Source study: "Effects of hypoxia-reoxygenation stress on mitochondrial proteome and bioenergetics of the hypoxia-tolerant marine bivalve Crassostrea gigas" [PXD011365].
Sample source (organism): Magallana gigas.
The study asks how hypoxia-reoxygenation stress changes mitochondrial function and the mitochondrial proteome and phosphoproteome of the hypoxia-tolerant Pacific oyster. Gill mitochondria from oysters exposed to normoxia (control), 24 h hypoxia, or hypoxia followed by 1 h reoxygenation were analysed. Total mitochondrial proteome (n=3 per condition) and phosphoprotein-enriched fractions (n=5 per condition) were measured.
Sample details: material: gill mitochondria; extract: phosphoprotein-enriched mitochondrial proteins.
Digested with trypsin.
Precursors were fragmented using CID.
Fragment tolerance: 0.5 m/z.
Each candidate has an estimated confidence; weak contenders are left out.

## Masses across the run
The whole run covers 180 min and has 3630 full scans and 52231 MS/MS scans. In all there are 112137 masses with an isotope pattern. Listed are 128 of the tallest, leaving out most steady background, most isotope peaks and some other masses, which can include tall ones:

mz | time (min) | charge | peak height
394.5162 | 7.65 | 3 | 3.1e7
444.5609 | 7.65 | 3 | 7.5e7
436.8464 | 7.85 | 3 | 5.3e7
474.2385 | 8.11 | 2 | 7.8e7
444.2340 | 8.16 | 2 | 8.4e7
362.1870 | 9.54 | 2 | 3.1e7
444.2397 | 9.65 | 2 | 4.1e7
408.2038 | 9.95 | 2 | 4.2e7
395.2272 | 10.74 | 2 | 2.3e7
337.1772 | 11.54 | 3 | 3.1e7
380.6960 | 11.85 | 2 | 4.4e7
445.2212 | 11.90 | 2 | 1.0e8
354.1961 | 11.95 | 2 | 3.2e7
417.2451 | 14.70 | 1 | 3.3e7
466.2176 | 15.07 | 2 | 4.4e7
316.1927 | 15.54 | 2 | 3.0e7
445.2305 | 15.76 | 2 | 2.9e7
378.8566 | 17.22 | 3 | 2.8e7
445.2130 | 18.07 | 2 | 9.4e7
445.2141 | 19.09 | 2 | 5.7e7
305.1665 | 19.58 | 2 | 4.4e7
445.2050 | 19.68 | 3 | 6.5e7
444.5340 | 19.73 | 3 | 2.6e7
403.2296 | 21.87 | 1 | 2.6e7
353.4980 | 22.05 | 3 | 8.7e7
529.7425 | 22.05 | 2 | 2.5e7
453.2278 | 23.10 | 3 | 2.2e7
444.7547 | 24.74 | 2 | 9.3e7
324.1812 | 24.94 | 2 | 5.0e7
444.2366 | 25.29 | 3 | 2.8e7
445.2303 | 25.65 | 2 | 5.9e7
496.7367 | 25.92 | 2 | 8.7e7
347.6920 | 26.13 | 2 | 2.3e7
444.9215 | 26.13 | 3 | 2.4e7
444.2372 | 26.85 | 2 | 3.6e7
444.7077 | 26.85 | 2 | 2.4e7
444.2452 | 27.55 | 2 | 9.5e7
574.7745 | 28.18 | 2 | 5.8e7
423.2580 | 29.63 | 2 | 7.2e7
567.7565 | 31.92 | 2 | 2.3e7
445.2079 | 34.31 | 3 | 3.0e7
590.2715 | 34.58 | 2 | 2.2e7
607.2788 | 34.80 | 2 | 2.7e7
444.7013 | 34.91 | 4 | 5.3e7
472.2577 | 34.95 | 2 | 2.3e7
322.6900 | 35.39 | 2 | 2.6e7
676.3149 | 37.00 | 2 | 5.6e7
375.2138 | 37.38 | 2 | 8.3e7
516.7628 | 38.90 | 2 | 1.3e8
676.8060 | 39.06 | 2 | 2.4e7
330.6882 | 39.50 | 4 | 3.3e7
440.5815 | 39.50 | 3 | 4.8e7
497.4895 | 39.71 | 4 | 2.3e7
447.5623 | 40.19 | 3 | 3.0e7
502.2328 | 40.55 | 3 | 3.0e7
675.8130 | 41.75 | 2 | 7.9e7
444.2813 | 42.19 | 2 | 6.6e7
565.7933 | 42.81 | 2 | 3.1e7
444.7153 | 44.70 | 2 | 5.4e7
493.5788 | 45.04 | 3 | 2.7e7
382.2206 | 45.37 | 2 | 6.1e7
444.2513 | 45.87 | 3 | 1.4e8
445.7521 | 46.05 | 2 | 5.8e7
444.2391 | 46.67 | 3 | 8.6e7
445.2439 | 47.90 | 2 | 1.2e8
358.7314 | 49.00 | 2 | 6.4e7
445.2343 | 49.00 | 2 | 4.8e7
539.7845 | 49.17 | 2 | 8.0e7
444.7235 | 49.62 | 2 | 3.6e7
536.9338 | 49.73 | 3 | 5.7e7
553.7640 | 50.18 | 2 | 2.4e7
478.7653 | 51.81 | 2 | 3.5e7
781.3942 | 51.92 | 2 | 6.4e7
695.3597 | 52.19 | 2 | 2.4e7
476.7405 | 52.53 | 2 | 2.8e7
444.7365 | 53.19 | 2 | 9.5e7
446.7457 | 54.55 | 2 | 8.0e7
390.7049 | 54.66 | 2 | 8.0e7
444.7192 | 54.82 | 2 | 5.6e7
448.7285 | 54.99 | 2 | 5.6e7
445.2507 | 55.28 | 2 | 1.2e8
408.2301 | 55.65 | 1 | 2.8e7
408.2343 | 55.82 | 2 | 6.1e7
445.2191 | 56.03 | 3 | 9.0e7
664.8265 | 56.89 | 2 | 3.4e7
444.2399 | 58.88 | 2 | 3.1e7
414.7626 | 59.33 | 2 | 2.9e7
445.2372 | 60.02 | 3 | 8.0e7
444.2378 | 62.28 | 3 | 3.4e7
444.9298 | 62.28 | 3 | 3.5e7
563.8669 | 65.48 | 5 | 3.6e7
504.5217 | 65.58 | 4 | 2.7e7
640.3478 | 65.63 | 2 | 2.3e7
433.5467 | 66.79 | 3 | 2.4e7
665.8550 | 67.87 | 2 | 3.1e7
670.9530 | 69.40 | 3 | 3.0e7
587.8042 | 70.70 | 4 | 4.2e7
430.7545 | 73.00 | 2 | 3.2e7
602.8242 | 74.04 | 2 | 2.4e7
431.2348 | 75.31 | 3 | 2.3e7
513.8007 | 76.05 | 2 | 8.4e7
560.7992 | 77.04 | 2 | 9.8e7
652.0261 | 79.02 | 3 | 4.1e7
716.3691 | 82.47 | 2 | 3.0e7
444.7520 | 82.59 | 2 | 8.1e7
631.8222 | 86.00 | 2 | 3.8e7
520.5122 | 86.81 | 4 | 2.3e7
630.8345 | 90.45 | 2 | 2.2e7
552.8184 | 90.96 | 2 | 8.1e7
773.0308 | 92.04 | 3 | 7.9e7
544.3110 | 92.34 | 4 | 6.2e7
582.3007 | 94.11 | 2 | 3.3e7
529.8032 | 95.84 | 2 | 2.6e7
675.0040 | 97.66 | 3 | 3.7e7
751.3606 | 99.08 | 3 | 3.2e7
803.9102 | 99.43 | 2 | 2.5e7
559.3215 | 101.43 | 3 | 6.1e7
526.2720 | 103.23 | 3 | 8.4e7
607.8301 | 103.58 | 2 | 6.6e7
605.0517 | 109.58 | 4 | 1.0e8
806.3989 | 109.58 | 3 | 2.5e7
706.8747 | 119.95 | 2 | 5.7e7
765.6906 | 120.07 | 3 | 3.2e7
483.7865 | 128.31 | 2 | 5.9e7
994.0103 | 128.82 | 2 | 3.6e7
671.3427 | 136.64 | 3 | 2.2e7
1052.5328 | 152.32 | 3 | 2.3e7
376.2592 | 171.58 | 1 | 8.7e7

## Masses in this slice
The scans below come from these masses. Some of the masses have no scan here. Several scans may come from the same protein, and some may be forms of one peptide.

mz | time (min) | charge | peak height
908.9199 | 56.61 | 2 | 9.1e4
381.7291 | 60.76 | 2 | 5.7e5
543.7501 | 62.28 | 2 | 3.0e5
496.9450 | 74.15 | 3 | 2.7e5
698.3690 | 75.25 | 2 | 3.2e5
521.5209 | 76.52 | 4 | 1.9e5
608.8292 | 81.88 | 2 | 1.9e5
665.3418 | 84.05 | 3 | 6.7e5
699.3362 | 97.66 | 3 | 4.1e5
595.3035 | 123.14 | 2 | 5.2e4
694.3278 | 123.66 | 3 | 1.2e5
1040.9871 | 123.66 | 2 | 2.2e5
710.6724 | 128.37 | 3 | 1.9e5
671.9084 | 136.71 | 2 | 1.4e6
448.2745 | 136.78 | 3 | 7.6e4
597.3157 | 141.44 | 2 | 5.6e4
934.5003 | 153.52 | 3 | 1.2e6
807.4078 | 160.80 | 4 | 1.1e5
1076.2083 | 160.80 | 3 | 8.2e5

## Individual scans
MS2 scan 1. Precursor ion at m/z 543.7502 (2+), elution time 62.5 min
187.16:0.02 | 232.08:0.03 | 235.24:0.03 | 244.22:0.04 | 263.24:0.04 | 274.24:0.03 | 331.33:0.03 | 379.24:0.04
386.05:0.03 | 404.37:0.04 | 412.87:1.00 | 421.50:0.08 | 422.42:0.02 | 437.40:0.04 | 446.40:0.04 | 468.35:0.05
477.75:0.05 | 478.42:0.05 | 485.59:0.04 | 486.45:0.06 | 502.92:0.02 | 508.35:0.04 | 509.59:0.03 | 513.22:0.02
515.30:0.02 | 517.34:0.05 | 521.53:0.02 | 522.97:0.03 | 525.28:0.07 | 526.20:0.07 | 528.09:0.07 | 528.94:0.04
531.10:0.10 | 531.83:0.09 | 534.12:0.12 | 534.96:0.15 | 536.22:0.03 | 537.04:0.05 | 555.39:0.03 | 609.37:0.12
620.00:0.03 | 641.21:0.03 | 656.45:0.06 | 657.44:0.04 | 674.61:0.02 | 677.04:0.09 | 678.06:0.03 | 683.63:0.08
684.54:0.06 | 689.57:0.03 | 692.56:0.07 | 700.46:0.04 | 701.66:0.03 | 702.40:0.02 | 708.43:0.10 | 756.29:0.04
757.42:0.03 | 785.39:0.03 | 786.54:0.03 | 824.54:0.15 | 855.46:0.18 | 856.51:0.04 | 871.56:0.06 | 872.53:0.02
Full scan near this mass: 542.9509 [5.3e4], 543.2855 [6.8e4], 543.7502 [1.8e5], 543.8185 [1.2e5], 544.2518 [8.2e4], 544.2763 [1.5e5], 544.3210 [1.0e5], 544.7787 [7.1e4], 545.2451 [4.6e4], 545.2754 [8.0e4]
Fragment ions:
331.33 y3
609.37 y5
708.43 y6
855.46 y7
232.08 b2
379.24 b3
478.42 b4
756.29 b6
534.96 precursor-H2O++
856.51 y7 M+1
Matches:
  GC(pam)FVYDPSK (weak, 40%)
  none of these (weak, 60%)

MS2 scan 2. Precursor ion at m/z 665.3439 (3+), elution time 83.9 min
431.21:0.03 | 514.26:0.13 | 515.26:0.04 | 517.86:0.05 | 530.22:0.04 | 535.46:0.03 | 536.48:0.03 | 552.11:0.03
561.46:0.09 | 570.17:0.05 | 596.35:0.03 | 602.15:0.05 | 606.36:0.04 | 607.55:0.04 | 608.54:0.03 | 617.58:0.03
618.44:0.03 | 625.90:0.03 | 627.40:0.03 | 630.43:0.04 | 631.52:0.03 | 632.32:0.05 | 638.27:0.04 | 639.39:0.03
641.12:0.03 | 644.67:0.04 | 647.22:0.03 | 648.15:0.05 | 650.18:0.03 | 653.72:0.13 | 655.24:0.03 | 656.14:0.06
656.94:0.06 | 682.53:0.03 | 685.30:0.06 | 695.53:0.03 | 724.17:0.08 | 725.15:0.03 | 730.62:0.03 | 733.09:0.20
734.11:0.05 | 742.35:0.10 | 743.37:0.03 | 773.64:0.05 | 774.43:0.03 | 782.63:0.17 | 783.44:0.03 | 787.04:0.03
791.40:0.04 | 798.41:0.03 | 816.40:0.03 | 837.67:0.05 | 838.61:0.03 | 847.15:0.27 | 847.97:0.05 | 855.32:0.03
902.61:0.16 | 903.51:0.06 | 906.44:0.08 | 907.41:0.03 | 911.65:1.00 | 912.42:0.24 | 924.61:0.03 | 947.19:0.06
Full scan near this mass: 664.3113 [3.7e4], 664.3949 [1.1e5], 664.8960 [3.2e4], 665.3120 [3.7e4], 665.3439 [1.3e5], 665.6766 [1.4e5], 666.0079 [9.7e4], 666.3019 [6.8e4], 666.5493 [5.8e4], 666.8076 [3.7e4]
Fragment ions:
606.36 y5
791.40 y7
906.44 y8
561.46 y10++
733.09 y13++
782.63 y14++
847.15 y15++
911.65 y16++
431.21 b4
530.22 b5
902.61 y16-H2O++
742.35 b7-H2O
743.37 b7-H2O M+1
907.41 y8 M+1
Matches:
  TAEEVETLSKN(deam)GQALFQK (strong, 90%)

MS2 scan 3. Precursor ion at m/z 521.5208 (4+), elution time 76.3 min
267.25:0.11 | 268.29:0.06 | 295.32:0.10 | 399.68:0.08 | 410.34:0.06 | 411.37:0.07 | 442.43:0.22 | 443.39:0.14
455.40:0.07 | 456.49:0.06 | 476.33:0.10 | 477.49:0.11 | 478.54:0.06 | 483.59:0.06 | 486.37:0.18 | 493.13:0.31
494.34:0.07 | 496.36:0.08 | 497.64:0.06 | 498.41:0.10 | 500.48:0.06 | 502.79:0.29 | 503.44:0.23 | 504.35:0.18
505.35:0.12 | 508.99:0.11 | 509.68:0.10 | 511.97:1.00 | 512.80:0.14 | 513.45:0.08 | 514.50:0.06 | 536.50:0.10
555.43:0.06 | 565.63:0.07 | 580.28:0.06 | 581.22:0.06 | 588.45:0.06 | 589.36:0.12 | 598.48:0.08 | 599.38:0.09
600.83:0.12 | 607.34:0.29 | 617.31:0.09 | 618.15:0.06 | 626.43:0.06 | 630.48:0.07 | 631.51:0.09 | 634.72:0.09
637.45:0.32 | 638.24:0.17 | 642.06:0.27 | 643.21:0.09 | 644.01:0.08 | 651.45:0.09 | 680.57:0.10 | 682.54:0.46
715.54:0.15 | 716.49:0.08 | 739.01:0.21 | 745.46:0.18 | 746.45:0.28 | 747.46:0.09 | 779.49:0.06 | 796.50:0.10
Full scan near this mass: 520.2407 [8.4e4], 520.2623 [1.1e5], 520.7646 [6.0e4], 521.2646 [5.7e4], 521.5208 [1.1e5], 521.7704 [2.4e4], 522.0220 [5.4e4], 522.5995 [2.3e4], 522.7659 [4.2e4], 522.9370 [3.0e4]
Fragment ions: none made
Matches: none found

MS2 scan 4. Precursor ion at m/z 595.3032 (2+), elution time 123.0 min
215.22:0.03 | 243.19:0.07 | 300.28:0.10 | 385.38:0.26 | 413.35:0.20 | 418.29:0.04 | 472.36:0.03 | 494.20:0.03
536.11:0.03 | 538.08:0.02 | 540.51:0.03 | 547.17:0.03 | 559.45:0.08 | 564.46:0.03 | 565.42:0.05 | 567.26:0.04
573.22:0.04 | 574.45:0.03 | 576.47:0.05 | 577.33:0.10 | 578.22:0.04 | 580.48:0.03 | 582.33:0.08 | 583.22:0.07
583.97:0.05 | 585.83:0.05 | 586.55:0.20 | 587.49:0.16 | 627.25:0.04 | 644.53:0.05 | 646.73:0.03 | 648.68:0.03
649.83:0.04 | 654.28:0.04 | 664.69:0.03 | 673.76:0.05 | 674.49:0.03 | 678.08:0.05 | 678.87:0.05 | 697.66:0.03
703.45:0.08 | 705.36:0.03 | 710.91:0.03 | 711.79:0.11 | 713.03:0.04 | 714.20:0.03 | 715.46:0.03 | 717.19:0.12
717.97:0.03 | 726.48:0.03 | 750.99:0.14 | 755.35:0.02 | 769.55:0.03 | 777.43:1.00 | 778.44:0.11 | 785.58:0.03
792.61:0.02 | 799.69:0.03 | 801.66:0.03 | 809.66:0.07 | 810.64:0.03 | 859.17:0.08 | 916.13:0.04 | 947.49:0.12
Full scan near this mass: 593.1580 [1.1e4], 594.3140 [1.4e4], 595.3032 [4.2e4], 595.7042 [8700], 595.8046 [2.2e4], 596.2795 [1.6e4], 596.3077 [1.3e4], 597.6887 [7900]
Fragment ions:
418.29 y3
565.42 y4
777.43 y6
947.49 y8
243.19 b2
300.28 b3
413.35 b4
215.22 a2
385.38 a4
586.55 precursor-H2O++
778.44 y6 M+1
Matches:
  IEGIPDFGWR (strong, 95%)

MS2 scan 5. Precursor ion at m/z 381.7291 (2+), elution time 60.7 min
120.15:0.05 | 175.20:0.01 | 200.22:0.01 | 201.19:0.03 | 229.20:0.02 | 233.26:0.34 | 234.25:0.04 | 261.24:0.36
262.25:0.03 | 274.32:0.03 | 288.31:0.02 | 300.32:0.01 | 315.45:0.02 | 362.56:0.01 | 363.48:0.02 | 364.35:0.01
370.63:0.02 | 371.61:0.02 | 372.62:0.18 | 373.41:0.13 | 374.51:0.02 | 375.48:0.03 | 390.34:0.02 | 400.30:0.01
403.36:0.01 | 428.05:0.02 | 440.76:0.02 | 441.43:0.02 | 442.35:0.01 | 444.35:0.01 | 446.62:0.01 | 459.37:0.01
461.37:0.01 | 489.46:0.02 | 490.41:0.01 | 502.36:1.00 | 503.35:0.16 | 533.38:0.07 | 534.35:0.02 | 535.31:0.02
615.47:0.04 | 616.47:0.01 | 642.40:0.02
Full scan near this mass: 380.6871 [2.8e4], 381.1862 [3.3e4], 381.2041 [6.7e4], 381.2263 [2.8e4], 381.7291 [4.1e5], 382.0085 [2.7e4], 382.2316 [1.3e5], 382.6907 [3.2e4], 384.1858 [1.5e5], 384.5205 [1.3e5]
Fragment ions:
502.36 y5
615.47 y6
233.26 a2
261.24 y2 or b2
372.62 precursor-H2O++
503.35 y5 M+1
Matches:
  FLVAANK (strong, 90%)

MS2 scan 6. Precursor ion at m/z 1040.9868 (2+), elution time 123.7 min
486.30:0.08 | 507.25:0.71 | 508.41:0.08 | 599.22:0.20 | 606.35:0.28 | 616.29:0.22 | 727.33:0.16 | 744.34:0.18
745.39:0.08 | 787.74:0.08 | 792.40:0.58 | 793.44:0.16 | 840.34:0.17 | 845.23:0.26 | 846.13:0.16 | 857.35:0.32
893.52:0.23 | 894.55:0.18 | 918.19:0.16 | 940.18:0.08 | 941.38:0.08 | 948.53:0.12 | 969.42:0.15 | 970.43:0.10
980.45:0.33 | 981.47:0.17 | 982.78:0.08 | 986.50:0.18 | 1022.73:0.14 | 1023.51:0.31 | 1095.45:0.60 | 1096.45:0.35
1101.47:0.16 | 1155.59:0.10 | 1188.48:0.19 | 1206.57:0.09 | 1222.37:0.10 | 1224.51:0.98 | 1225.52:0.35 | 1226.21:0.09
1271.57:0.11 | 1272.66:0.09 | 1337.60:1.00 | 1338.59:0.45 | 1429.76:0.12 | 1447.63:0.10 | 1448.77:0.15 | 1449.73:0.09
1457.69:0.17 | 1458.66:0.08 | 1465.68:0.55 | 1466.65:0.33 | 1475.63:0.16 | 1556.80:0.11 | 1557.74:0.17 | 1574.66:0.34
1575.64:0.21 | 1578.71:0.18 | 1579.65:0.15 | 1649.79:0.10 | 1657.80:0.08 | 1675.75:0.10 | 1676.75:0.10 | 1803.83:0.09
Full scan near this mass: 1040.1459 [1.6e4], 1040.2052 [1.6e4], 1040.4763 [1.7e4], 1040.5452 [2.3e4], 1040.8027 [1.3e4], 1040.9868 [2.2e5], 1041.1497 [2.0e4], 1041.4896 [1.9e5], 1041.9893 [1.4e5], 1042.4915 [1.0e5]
Fragment ions:
507.25 y4
606.35 y5
792.40 y6
893.52 y7
980.45 y8
1095.45 y9
1224.51 y10
1337.60 y11
1465.68 y12
1578.71 y13
1649.79 y14
948.53 y16++
616.29 b6
744.34 b7
857.35 b8
986.50 b9
1101.47 b10
1188.48 b11
1475.63 b13
1574.66 b14
787.74 b14++
1675.75 b15
1803.83 b16
599.22 b6-NH3
727.33 b7-NH3
840.34 b8-NH3
969.42 b9-NH3
1271.57 b12-H2O
1457.69 b13-H2O
1557.74 b14-NH3
1657.80 b15-H2O
1447.63 y12-H2O or a13
508.41 y4 M+1
745.39 b7 M+1
793.44 y6 M+1
970.43 b9-NH3 M+1
981.47 y8 M+1
1096.45 y9 M+1
1225.52 y10 M+1
1272.66 b12-H2O M+1
1338.59 y11 M+1
1458.66 b13-H2O M+1
1466.65 y12 M+1
1575.64 b14 M+1
1579.65 y13 M+1
1676.75 b15 M+1
Matches:
  ANMDALQLEDSTWVTQMK (very strong, 99%)

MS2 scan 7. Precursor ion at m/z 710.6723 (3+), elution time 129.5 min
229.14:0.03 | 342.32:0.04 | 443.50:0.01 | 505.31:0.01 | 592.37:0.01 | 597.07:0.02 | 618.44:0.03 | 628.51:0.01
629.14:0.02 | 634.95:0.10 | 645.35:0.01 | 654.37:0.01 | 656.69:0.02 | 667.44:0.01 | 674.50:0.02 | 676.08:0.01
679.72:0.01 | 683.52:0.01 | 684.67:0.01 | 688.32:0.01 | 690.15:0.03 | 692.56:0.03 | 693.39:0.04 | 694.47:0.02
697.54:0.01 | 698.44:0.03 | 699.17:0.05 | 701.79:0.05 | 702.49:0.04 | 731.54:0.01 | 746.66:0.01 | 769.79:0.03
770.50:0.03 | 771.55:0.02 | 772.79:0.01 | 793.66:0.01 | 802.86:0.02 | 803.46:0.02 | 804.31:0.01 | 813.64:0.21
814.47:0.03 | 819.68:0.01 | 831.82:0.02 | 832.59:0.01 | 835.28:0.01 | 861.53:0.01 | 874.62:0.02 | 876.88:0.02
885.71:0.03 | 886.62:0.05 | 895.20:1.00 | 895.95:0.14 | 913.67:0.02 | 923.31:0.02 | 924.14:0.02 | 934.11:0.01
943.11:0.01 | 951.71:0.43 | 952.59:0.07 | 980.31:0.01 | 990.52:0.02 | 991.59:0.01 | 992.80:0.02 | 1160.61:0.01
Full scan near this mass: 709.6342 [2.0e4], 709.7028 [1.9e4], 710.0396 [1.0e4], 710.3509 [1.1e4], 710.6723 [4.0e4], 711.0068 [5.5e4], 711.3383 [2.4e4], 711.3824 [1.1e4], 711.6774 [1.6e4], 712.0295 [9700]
Fragment ions:
656.69 y11++
769.79 y13++
813.64 y14++
895.20 y15++
951.71 y16++
634.95 y16+++
229.14 b2
342.32 b3
Matches:
  DLIYSNLDATLSYDDFHK (strong, 90%)

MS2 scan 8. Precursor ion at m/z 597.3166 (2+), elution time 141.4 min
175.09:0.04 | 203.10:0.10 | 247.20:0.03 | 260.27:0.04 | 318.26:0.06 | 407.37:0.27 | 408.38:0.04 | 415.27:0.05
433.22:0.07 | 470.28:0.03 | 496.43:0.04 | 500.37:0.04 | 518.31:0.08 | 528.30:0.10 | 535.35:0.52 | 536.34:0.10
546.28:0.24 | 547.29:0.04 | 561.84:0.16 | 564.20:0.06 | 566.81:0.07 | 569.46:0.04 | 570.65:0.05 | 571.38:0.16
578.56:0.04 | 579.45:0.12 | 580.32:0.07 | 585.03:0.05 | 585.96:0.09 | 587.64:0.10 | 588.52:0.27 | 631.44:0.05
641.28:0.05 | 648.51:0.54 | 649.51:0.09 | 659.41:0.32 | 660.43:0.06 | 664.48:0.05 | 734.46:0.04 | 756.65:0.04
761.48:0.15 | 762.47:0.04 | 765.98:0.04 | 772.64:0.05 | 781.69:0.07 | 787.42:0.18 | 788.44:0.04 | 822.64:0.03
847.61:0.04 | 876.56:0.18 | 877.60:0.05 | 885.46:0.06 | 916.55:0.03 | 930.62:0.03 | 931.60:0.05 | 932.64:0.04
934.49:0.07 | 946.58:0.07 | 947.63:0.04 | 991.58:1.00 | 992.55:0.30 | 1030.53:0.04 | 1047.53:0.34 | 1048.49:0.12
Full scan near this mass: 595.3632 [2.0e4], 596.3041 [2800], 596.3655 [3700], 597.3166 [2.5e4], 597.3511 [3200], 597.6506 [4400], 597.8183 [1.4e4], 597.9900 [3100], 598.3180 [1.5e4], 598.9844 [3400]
Fragment ions:
260.27 y2
407.37 y3
535.35 y4
648.51 y5
761.48 y6
876.56 y7
991.58 y8
496.43 y8++
561.84 y9++
203.10 b2
318.26 b3
433.22 b4
546.28 b5
659.41 b6
787.42 b7
934.49 b8
1047.53 b9
415.27 b4-H2O
528.30 b5-H2O
641.28 b6-H2O
916.55 b8-H2O
1030.53 b9-NH3
175.09 a2
518.31 y4-NH3 or a5
588.52 precursor-H2O++
408.38 y3 M+1
536.34 y4 M+1
547.29 b5 M+1
649.51 y5 M+1
660.43 b6 M+1
762.47 y6 M+1
788.44 b7 M+1
877.60 y7 M+1
992.55 y8 M+1
1048.49 b9 M+1
Matches:
  AMDDLIQFLK (very strong, 99%)

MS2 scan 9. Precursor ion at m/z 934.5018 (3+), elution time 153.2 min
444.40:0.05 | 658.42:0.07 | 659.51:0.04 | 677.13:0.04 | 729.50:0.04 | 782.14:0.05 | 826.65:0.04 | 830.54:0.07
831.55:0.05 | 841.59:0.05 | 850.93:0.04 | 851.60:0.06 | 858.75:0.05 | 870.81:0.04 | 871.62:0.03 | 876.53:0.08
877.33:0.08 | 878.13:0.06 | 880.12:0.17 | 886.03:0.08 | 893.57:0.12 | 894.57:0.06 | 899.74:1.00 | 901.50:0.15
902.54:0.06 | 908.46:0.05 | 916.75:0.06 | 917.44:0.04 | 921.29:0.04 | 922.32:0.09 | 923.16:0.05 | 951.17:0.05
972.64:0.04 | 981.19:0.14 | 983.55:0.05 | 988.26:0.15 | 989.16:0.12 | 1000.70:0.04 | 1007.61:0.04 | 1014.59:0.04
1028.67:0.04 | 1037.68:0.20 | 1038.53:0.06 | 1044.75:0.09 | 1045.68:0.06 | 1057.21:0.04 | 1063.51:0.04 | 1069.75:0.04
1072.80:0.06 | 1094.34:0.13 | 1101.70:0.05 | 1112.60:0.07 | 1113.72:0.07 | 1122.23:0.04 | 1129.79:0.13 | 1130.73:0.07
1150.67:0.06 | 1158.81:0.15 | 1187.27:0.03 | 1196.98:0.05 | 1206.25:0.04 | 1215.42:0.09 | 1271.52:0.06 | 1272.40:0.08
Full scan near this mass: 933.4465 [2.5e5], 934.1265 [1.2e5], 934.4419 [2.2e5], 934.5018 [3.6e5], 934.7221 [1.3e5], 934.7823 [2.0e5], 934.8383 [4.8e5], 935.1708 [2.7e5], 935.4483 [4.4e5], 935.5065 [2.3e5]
Fragment ions:
444.40 y4
658.42 y6
830.54 y8
1000.70 y10
1101.70 y11
880.12 y17++
981.19 y19++
1037.68 y20++
1094.34 y21++
1158.81 y22++
1215.42 y23++
841.59 b7
850.93 b15++
951.17 b17++
1122.23 b21++
901.50 y9 or b16++
659.51 y6 M+1
Matches:
  MQLLEIITTPETSKDTVATAVDVGLR (very strong, 99%)

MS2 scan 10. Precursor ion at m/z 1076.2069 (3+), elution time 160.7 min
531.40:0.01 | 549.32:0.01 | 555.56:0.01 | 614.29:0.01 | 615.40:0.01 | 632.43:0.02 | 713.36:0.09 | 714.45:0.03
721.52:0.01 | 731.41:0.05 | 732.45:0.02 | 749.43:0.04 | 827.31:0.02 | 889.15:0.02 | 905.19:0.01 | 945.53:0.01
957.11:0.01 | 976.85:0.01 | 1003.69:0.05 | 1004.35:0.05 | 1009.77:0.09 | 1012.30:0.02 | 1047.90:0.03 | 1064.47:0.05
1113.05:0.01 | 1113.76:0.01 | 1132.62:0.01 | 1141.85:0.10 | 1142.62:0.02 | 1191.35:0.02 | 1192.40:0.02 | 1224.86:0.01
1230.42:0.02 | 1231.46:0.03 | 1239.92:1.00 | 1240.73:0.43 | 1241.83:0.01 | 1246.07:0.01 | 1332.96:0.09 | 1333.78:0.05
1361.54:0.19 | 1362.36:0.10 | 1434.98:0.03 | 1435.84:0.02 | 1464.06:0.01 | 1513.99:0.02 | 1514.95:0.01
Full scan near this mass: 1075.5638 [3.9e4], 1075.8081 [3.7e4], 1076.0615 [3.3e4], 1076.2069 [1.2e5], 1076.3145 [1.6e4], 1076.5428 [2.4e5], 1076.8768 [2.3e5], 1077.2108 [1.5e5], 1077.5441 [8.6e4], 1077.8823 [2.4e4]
Fragment ions:
1047.90 y21++
1141.85 y23++
1239.92 y25++
1332.96 y26++
1361.54 y27++
1434.98 y28++
1009.77 y30+++
749.43 b7
713.36 y7-H2O
Matches:
  VTTGFGWPVGMATLADEVGIDVAAHVAEDLGK (very strong, 99%)

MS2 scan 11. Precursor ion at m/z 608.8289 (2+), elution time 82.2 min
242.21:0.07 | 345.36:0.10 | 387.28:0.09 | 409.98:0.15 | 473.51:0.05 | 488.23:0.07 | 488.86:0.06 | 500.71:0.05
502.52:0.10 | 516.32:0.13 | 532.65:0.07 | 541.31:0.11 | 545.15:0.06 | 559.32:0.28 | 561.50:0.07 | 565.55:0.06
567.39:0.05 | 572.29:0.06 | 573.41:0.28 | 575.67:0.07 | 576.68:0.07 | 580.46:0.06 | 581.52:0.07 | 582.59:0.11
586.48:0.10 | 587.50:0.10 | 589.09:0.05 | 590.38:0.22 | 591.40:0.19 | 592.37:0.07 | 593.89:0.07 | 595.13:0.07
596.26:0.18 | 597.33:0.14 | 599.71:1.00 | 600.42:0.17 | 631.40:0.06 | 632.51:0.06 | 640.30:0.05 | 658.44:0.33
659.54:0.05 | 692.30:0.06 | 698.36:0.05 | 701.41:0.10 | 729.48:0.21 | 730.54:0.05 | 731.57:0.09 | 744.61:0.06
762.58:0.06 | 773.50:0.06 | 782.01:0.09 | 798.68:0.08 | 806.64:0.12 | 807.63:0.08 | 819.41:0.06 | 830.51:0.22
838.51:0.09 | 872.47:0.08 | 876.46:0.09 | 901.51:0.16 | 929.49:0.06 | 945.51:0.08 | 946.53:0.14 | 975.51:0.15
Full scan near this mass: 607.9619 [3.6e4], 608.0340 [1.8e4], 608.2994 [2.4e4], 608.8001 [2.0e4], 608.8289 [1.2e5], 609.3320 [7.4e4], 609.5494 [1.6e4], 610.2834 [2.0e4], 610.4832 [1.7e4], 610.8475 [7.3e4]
Fragment ions:
345.36 y3
658.44 y6
729.48 y7
830.51 y8
901.51 y9
387.28 b4
488.23 b5
773.50 b8
872.47 b9
929.49 b10
541.31 b6-H2O or y5-H2O
559.32 y5 or b6
599.71 precursor-H2O++
659.54 y6 M+1
730.54 y7 M+1
Matches:
  DTVATAVDVGLR (very strong, 99%)

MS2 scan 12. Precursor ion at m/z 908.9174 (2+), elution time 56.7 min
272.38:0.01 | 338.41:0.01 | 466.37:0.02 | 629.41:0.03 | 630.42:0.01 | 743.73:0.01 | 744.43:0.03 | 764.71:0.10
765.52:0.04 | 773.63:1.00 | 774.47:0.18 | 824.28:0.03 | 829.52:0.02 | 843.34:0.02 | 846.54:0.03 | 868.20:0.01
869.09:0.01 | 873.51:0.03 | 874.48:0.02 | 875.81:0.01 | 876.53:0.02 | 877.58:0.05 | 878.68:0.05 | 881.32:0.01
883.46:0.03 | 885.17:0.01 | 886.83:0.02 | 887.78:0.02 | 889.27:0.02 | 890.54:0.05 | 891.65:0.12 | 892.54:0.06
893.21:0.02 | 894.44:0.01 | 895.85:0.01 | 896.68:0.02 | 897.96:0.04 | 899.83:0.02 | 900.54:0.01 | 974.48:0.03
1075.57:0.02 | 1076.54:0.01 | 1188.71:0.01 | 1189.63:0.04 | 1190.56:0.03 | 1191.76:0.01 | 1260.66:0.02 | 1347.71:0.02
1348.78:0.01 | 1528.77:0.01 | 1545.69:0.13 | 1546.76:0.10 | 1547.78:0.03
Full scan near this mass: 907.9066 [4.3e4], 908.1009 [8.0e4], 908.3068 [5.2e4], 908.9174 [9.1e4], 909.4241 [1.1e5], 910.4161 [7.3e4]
Fragment ions:
466.37 y3
629.41 y4
744.43 y5
873.51 y6
974.48 y7
1189.63 y9
1260.66 y10
1347.71 y11
1545.69 y13
773.63 y13++
764.71 y13-H2O++
630.42 y4 M+1
874.48 y6 M+1
1190.56 y9 M+1
1348.78 y11 M+1
1546.76 y13 M+1
Matches:
  (cam)-LTPTSANTTEDYQYR (strong, 85%)
  none of these (very weak, 15%)

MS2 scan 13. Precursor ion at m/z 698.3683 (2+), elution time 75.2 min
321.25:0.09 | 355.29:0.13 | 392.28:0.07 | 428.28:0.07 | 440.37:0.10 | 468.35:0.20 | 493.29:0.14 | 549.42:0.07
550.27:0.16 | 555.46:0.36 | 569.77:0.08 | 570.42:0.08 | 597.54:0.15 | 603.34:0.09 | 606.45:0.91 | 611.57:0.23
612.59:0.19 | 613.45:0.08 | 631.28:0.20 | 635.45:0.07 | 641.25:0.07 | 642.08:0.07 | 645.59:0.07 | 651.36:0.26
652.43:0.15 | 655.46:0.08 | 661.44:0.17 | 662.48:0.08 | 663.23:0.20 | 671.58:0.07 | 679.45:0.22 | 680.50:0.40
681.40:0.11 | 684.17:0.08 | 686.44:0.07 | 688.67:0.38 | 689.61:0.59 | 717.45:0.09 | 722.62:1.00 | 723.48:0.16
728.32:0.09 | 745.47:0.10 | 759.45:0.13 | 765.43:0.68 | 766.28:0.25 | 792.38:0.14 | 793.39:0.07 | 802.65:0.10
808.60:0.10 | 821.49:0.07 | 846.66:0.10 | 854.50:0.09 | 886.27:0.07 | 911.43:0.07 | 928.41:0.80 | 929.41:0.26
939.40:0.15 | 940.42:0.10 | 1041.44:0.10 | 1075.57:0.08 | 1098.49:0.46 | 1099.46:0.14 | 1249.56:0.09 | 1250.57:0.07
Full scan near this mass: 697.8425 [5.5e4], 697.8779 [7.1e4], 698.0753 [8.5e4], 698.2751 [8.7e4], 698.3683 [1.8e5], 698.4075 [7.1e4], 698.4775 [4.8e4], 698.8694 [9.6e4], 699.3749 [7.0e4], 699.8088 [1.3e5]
Fragment ions:
321.25 y2
392.28 y3
493.29 y4
651.36 y6
765.43 y7
928.41 y8
1041.44 y9
1098.49 y10
606.45 y11++
355.29 b4
468.35 b5
631.28 b6
745.47 b7
1075.57 b11
1249.56 b12
911.43 y8-NH3
728.32 b7-NH3
440.37 a5
717.45 a7
689.61 precursor-H2O++
766.28 y7 M+1
929.41 y8 M+1
1099.46 y10 M+1
1250.57 b12 M+1
Matches:
  ALIGLYNGTTAC(pam)K (strong, 90%)

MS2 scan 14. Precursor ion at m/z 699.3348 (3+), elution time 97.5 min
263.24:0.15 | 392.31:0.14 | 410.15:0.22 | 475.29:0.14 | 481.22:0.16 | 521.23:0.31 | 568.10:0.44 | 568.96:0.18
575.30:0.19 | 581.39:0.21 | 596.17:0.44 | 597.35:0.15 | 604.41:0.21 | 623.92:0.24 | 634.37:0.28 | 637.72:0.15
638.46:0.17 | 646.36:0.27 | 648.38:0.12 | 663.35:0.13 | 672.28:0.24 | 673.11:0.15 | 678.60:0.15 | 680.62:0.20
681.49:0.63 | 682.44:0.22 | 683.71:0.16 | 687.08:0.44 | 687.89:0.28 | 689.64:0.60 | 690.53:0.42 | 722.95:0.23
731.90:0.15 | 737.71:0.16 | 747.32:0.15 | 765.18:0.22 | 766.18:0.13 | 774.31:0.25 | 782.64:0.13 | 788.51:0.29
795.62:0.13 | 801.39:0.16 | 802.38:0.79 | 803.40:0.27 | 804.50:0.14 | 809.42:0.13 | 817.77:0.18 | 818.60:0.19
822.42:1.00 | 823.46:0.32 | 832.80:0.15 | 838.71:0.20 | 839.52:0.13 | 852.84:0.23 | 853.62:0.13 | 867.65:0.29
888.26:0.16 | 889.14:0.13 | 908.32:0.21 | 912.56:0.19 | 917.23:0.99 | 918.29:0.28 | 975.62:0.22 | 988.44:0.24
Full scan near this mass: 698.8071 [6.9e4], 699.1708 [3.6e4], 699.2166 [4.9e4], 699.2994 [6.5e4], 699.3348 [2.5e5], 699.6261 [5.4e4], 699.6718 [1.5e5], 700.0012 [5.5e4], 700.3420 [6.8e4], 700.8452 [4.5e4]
Fragment ions:
392.31 y3
521.23 y4
634.37 y5
765.18 y6
822.42 y7
912.56 y17++
637.72 b13++
731.90 b15++
788.51 b16++
852.84 b17++
410.15 b5-NH3
975.62 b19++ or b10
766.18 y6 M+1
823.46 y7 M+1
Matches:
  SGKPGC(cam)FIAGADIGMLEAC(pam)K (moderate, 70%)
  none of these (very weak, 30%)

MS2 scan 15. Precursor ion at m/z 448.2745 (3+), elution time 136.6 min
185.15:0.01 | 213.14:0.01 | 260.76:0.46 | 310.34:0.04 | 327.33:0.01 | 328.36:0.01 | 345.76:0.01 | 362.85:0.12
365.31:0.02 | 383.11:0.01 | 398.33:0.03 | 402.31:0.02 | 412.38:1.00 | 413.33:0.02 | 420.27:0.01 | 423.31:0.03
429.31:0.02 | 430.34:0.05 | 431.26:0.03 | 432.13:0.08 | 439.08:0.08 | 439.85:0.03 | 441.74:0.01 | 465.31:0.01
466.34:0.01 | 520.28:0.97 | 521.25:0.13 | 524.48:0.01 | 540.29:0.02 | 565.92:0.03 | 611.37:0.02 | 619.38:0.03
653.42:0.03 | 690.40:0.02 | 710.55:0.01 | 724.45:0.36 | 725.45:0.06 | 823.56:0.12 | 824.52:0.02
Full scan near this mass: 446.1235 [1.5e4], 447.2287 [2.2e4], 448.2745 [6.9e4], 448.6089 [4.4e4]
Fragment ions:
520.28 y4
260.76 y4++
619.38 y5
690.40 y6
565.92 y10++
653.42 b6
724.45 b7
362.85 b7++
823.56 b8
412.38 b8++
521.25 y4 M+1
725.45 b7 M+1
824.52 b8 M+1
Matches:
  VIDLVLAVPFTR (very strong, 99%)

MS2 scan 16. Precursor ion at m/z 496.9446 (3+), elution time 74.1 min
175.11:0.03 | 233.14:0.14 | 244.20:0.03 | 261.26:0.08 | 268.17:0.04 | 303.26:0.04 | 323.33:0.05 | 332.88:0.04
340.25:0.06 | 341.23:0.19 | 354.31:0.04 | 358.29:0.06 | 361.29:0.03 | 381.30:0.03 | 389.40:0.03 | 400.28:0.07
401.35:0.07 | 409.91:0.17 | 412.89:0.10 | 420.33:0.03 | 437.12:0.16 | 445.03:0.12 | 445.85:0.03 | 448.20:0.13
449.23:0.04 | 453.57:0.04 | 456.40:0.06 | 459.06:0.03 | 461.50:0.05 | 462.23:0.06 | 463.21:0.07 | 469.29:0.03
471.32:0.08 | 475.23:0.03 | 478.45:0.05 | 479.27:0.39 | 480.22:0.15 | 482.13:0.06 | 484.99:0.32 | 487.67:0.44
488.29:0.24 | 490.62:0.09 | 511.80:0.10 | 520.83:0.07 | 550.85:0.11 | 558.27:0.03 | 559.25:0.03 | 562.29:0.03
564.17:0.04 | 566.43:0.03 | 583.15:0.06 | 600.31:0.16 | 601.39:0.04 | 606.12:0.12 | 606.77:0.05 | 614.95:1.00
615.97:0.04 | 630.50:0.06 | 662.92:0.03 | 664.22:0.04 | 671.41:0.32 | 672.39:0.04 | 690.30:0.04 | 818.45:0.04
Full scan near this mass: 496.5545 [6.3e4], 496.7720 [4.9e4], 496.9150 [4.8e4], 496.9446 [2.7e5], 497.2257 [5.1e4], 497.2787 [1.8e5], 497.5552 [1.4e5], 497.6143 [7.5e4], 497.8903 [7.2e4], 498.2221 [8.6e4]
Fragment ions:
244.20 y2
358.29 y4
471.32 y5
600.31 y6
400.28 y8++
550.85 y11++
614.95 y12++
448.20 y13+++
261.26 b2
389.40 b3
690.30 b6
818.45 b7
409.91 b7++
445.03 b8++
341.23 y4-NH3
606.12 y12-H2O++
233.14 a2
361.29 a3
671.41 y7 or y13++
601.39 y6 M+1
Matches:
  FLKPFGQAELGGPK (very strong, 99%)

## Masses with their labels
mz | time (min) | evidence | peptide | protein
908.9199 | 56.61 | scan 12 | (cam)-LTPTSANTTEDYQYR | Trifunctional enzyme subunit alpha, mitochondrial (K1QSX8)
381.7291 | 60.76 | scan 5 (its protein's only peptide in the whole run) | FLVAANK | Cyclic nucleotide-binding domain-containing protein (A0A8W8JWS0) (rests on one peptide)
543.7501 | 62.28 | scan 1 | GC(pam)FVYDPSK (only a guess) | Trifunctional enzyme subunit alpha, mitochondrial (K1QSX8), if the peptide is right
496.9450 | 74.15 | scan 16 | FLKPFGQAELGGPK | Sodium/calcium exchanger 3 (K1RGC9)
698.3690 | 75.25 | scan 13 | ALIGLYNGTTAC(pam)K | Trifunctional enzyme subunit alpha, mitochondrial (K1QSX8)
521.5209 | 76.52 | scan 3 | no label | -
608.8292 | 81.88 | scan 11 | DTVATAVDVGLR | Trifunctional enzyme subunit alpha, mitochondrial (K1QSX8)
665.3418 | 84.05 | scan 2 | TAEEVETLSKN(deam)GQALFQK | Trifunctional enzyme subunit alpha, mitochondrial (K1QSX8)
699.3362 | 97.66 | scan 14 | SGKPGC(cam)FIAGADIGMLEAC(pam)K (uncertain) | Trifunctional enzyme subunit alpha, mitochondrial (K1QSX8), if the peptide is right
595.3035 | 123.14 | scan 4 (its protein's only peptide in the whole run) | IEGIPDFGWR | Non-lysosomal glucosylceramidase (K1R968) (rests on one peptide)
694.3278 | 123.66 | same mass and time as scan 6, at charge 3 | ANMDALQLEDSTWVTQMK | Sodium/calcium exchanger 3 (K1RGC9)
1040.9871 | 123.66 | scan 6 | ANMDALQLEDSTWVTQMK | Sodium/calcium exchanger 3 (K1RGC9)
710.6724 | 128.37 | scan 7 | DLIYSNLDATLSYDDFHK | Trifunctional enzyme subunit alpha, mitochondrial (K1QSX8)
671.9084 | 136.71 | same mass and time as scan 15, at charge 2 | VIDLVLAVPFTR | Trifunctional enzyme subunit alpha, mitochondrial (K1QSX8)
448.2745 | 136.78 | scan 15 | VIDLVLAVPFTR | Trifunctional enzyme subunit alpha, mitochondrial (K1QSX8)
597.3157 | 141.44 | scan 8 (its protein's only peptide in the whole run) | AMDDLIQFLK | Arylacetamide deacetylase-like 1 (K1R754) (rests on one peptide)
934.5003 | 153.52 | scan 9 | MQLLEIITTPETSKDTVATAVDVGLR | Trifunctional enzyme subunit alpha, mitochondrial (K1QSX8)
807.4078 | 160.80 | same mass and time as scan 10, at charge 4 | VTTGFGWPVGMATLADEVGIDVAAHVAEDLGK | Trifunctional enzyme subunit alpha, mitochondrial (K1QSX8)
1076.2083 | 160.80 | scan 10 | VTTGFGWPVGMATLADEVGIDVAAHVAEDLGK | Trifunctional enzyme subunit alpha, mitochondrial (K1QSX8)

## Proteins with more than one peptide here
- Scans 2, 7, 9, 10, 11, 12, 13 and 15: 8 peptides of Trifunctional enzyme subunit alpha, mitochondrial (CGI_10023439, K1QSX8, Magallana gigas). These scans cover residues 1488-1505, 1645-1656, 1714-1726, 1799-1816, 1882-1907, 1950-1981 and 2040-2054 of its 2143 residues. Scans 1 and 14 may belong here too.
- Scans 6 and 16: 2 peptides of Sodium/calcium exchanger 3 (CGI_10016450, K1RGC9, Magallana gigas). These scans cover residues 596-613 and 785-798 of its 833 residues.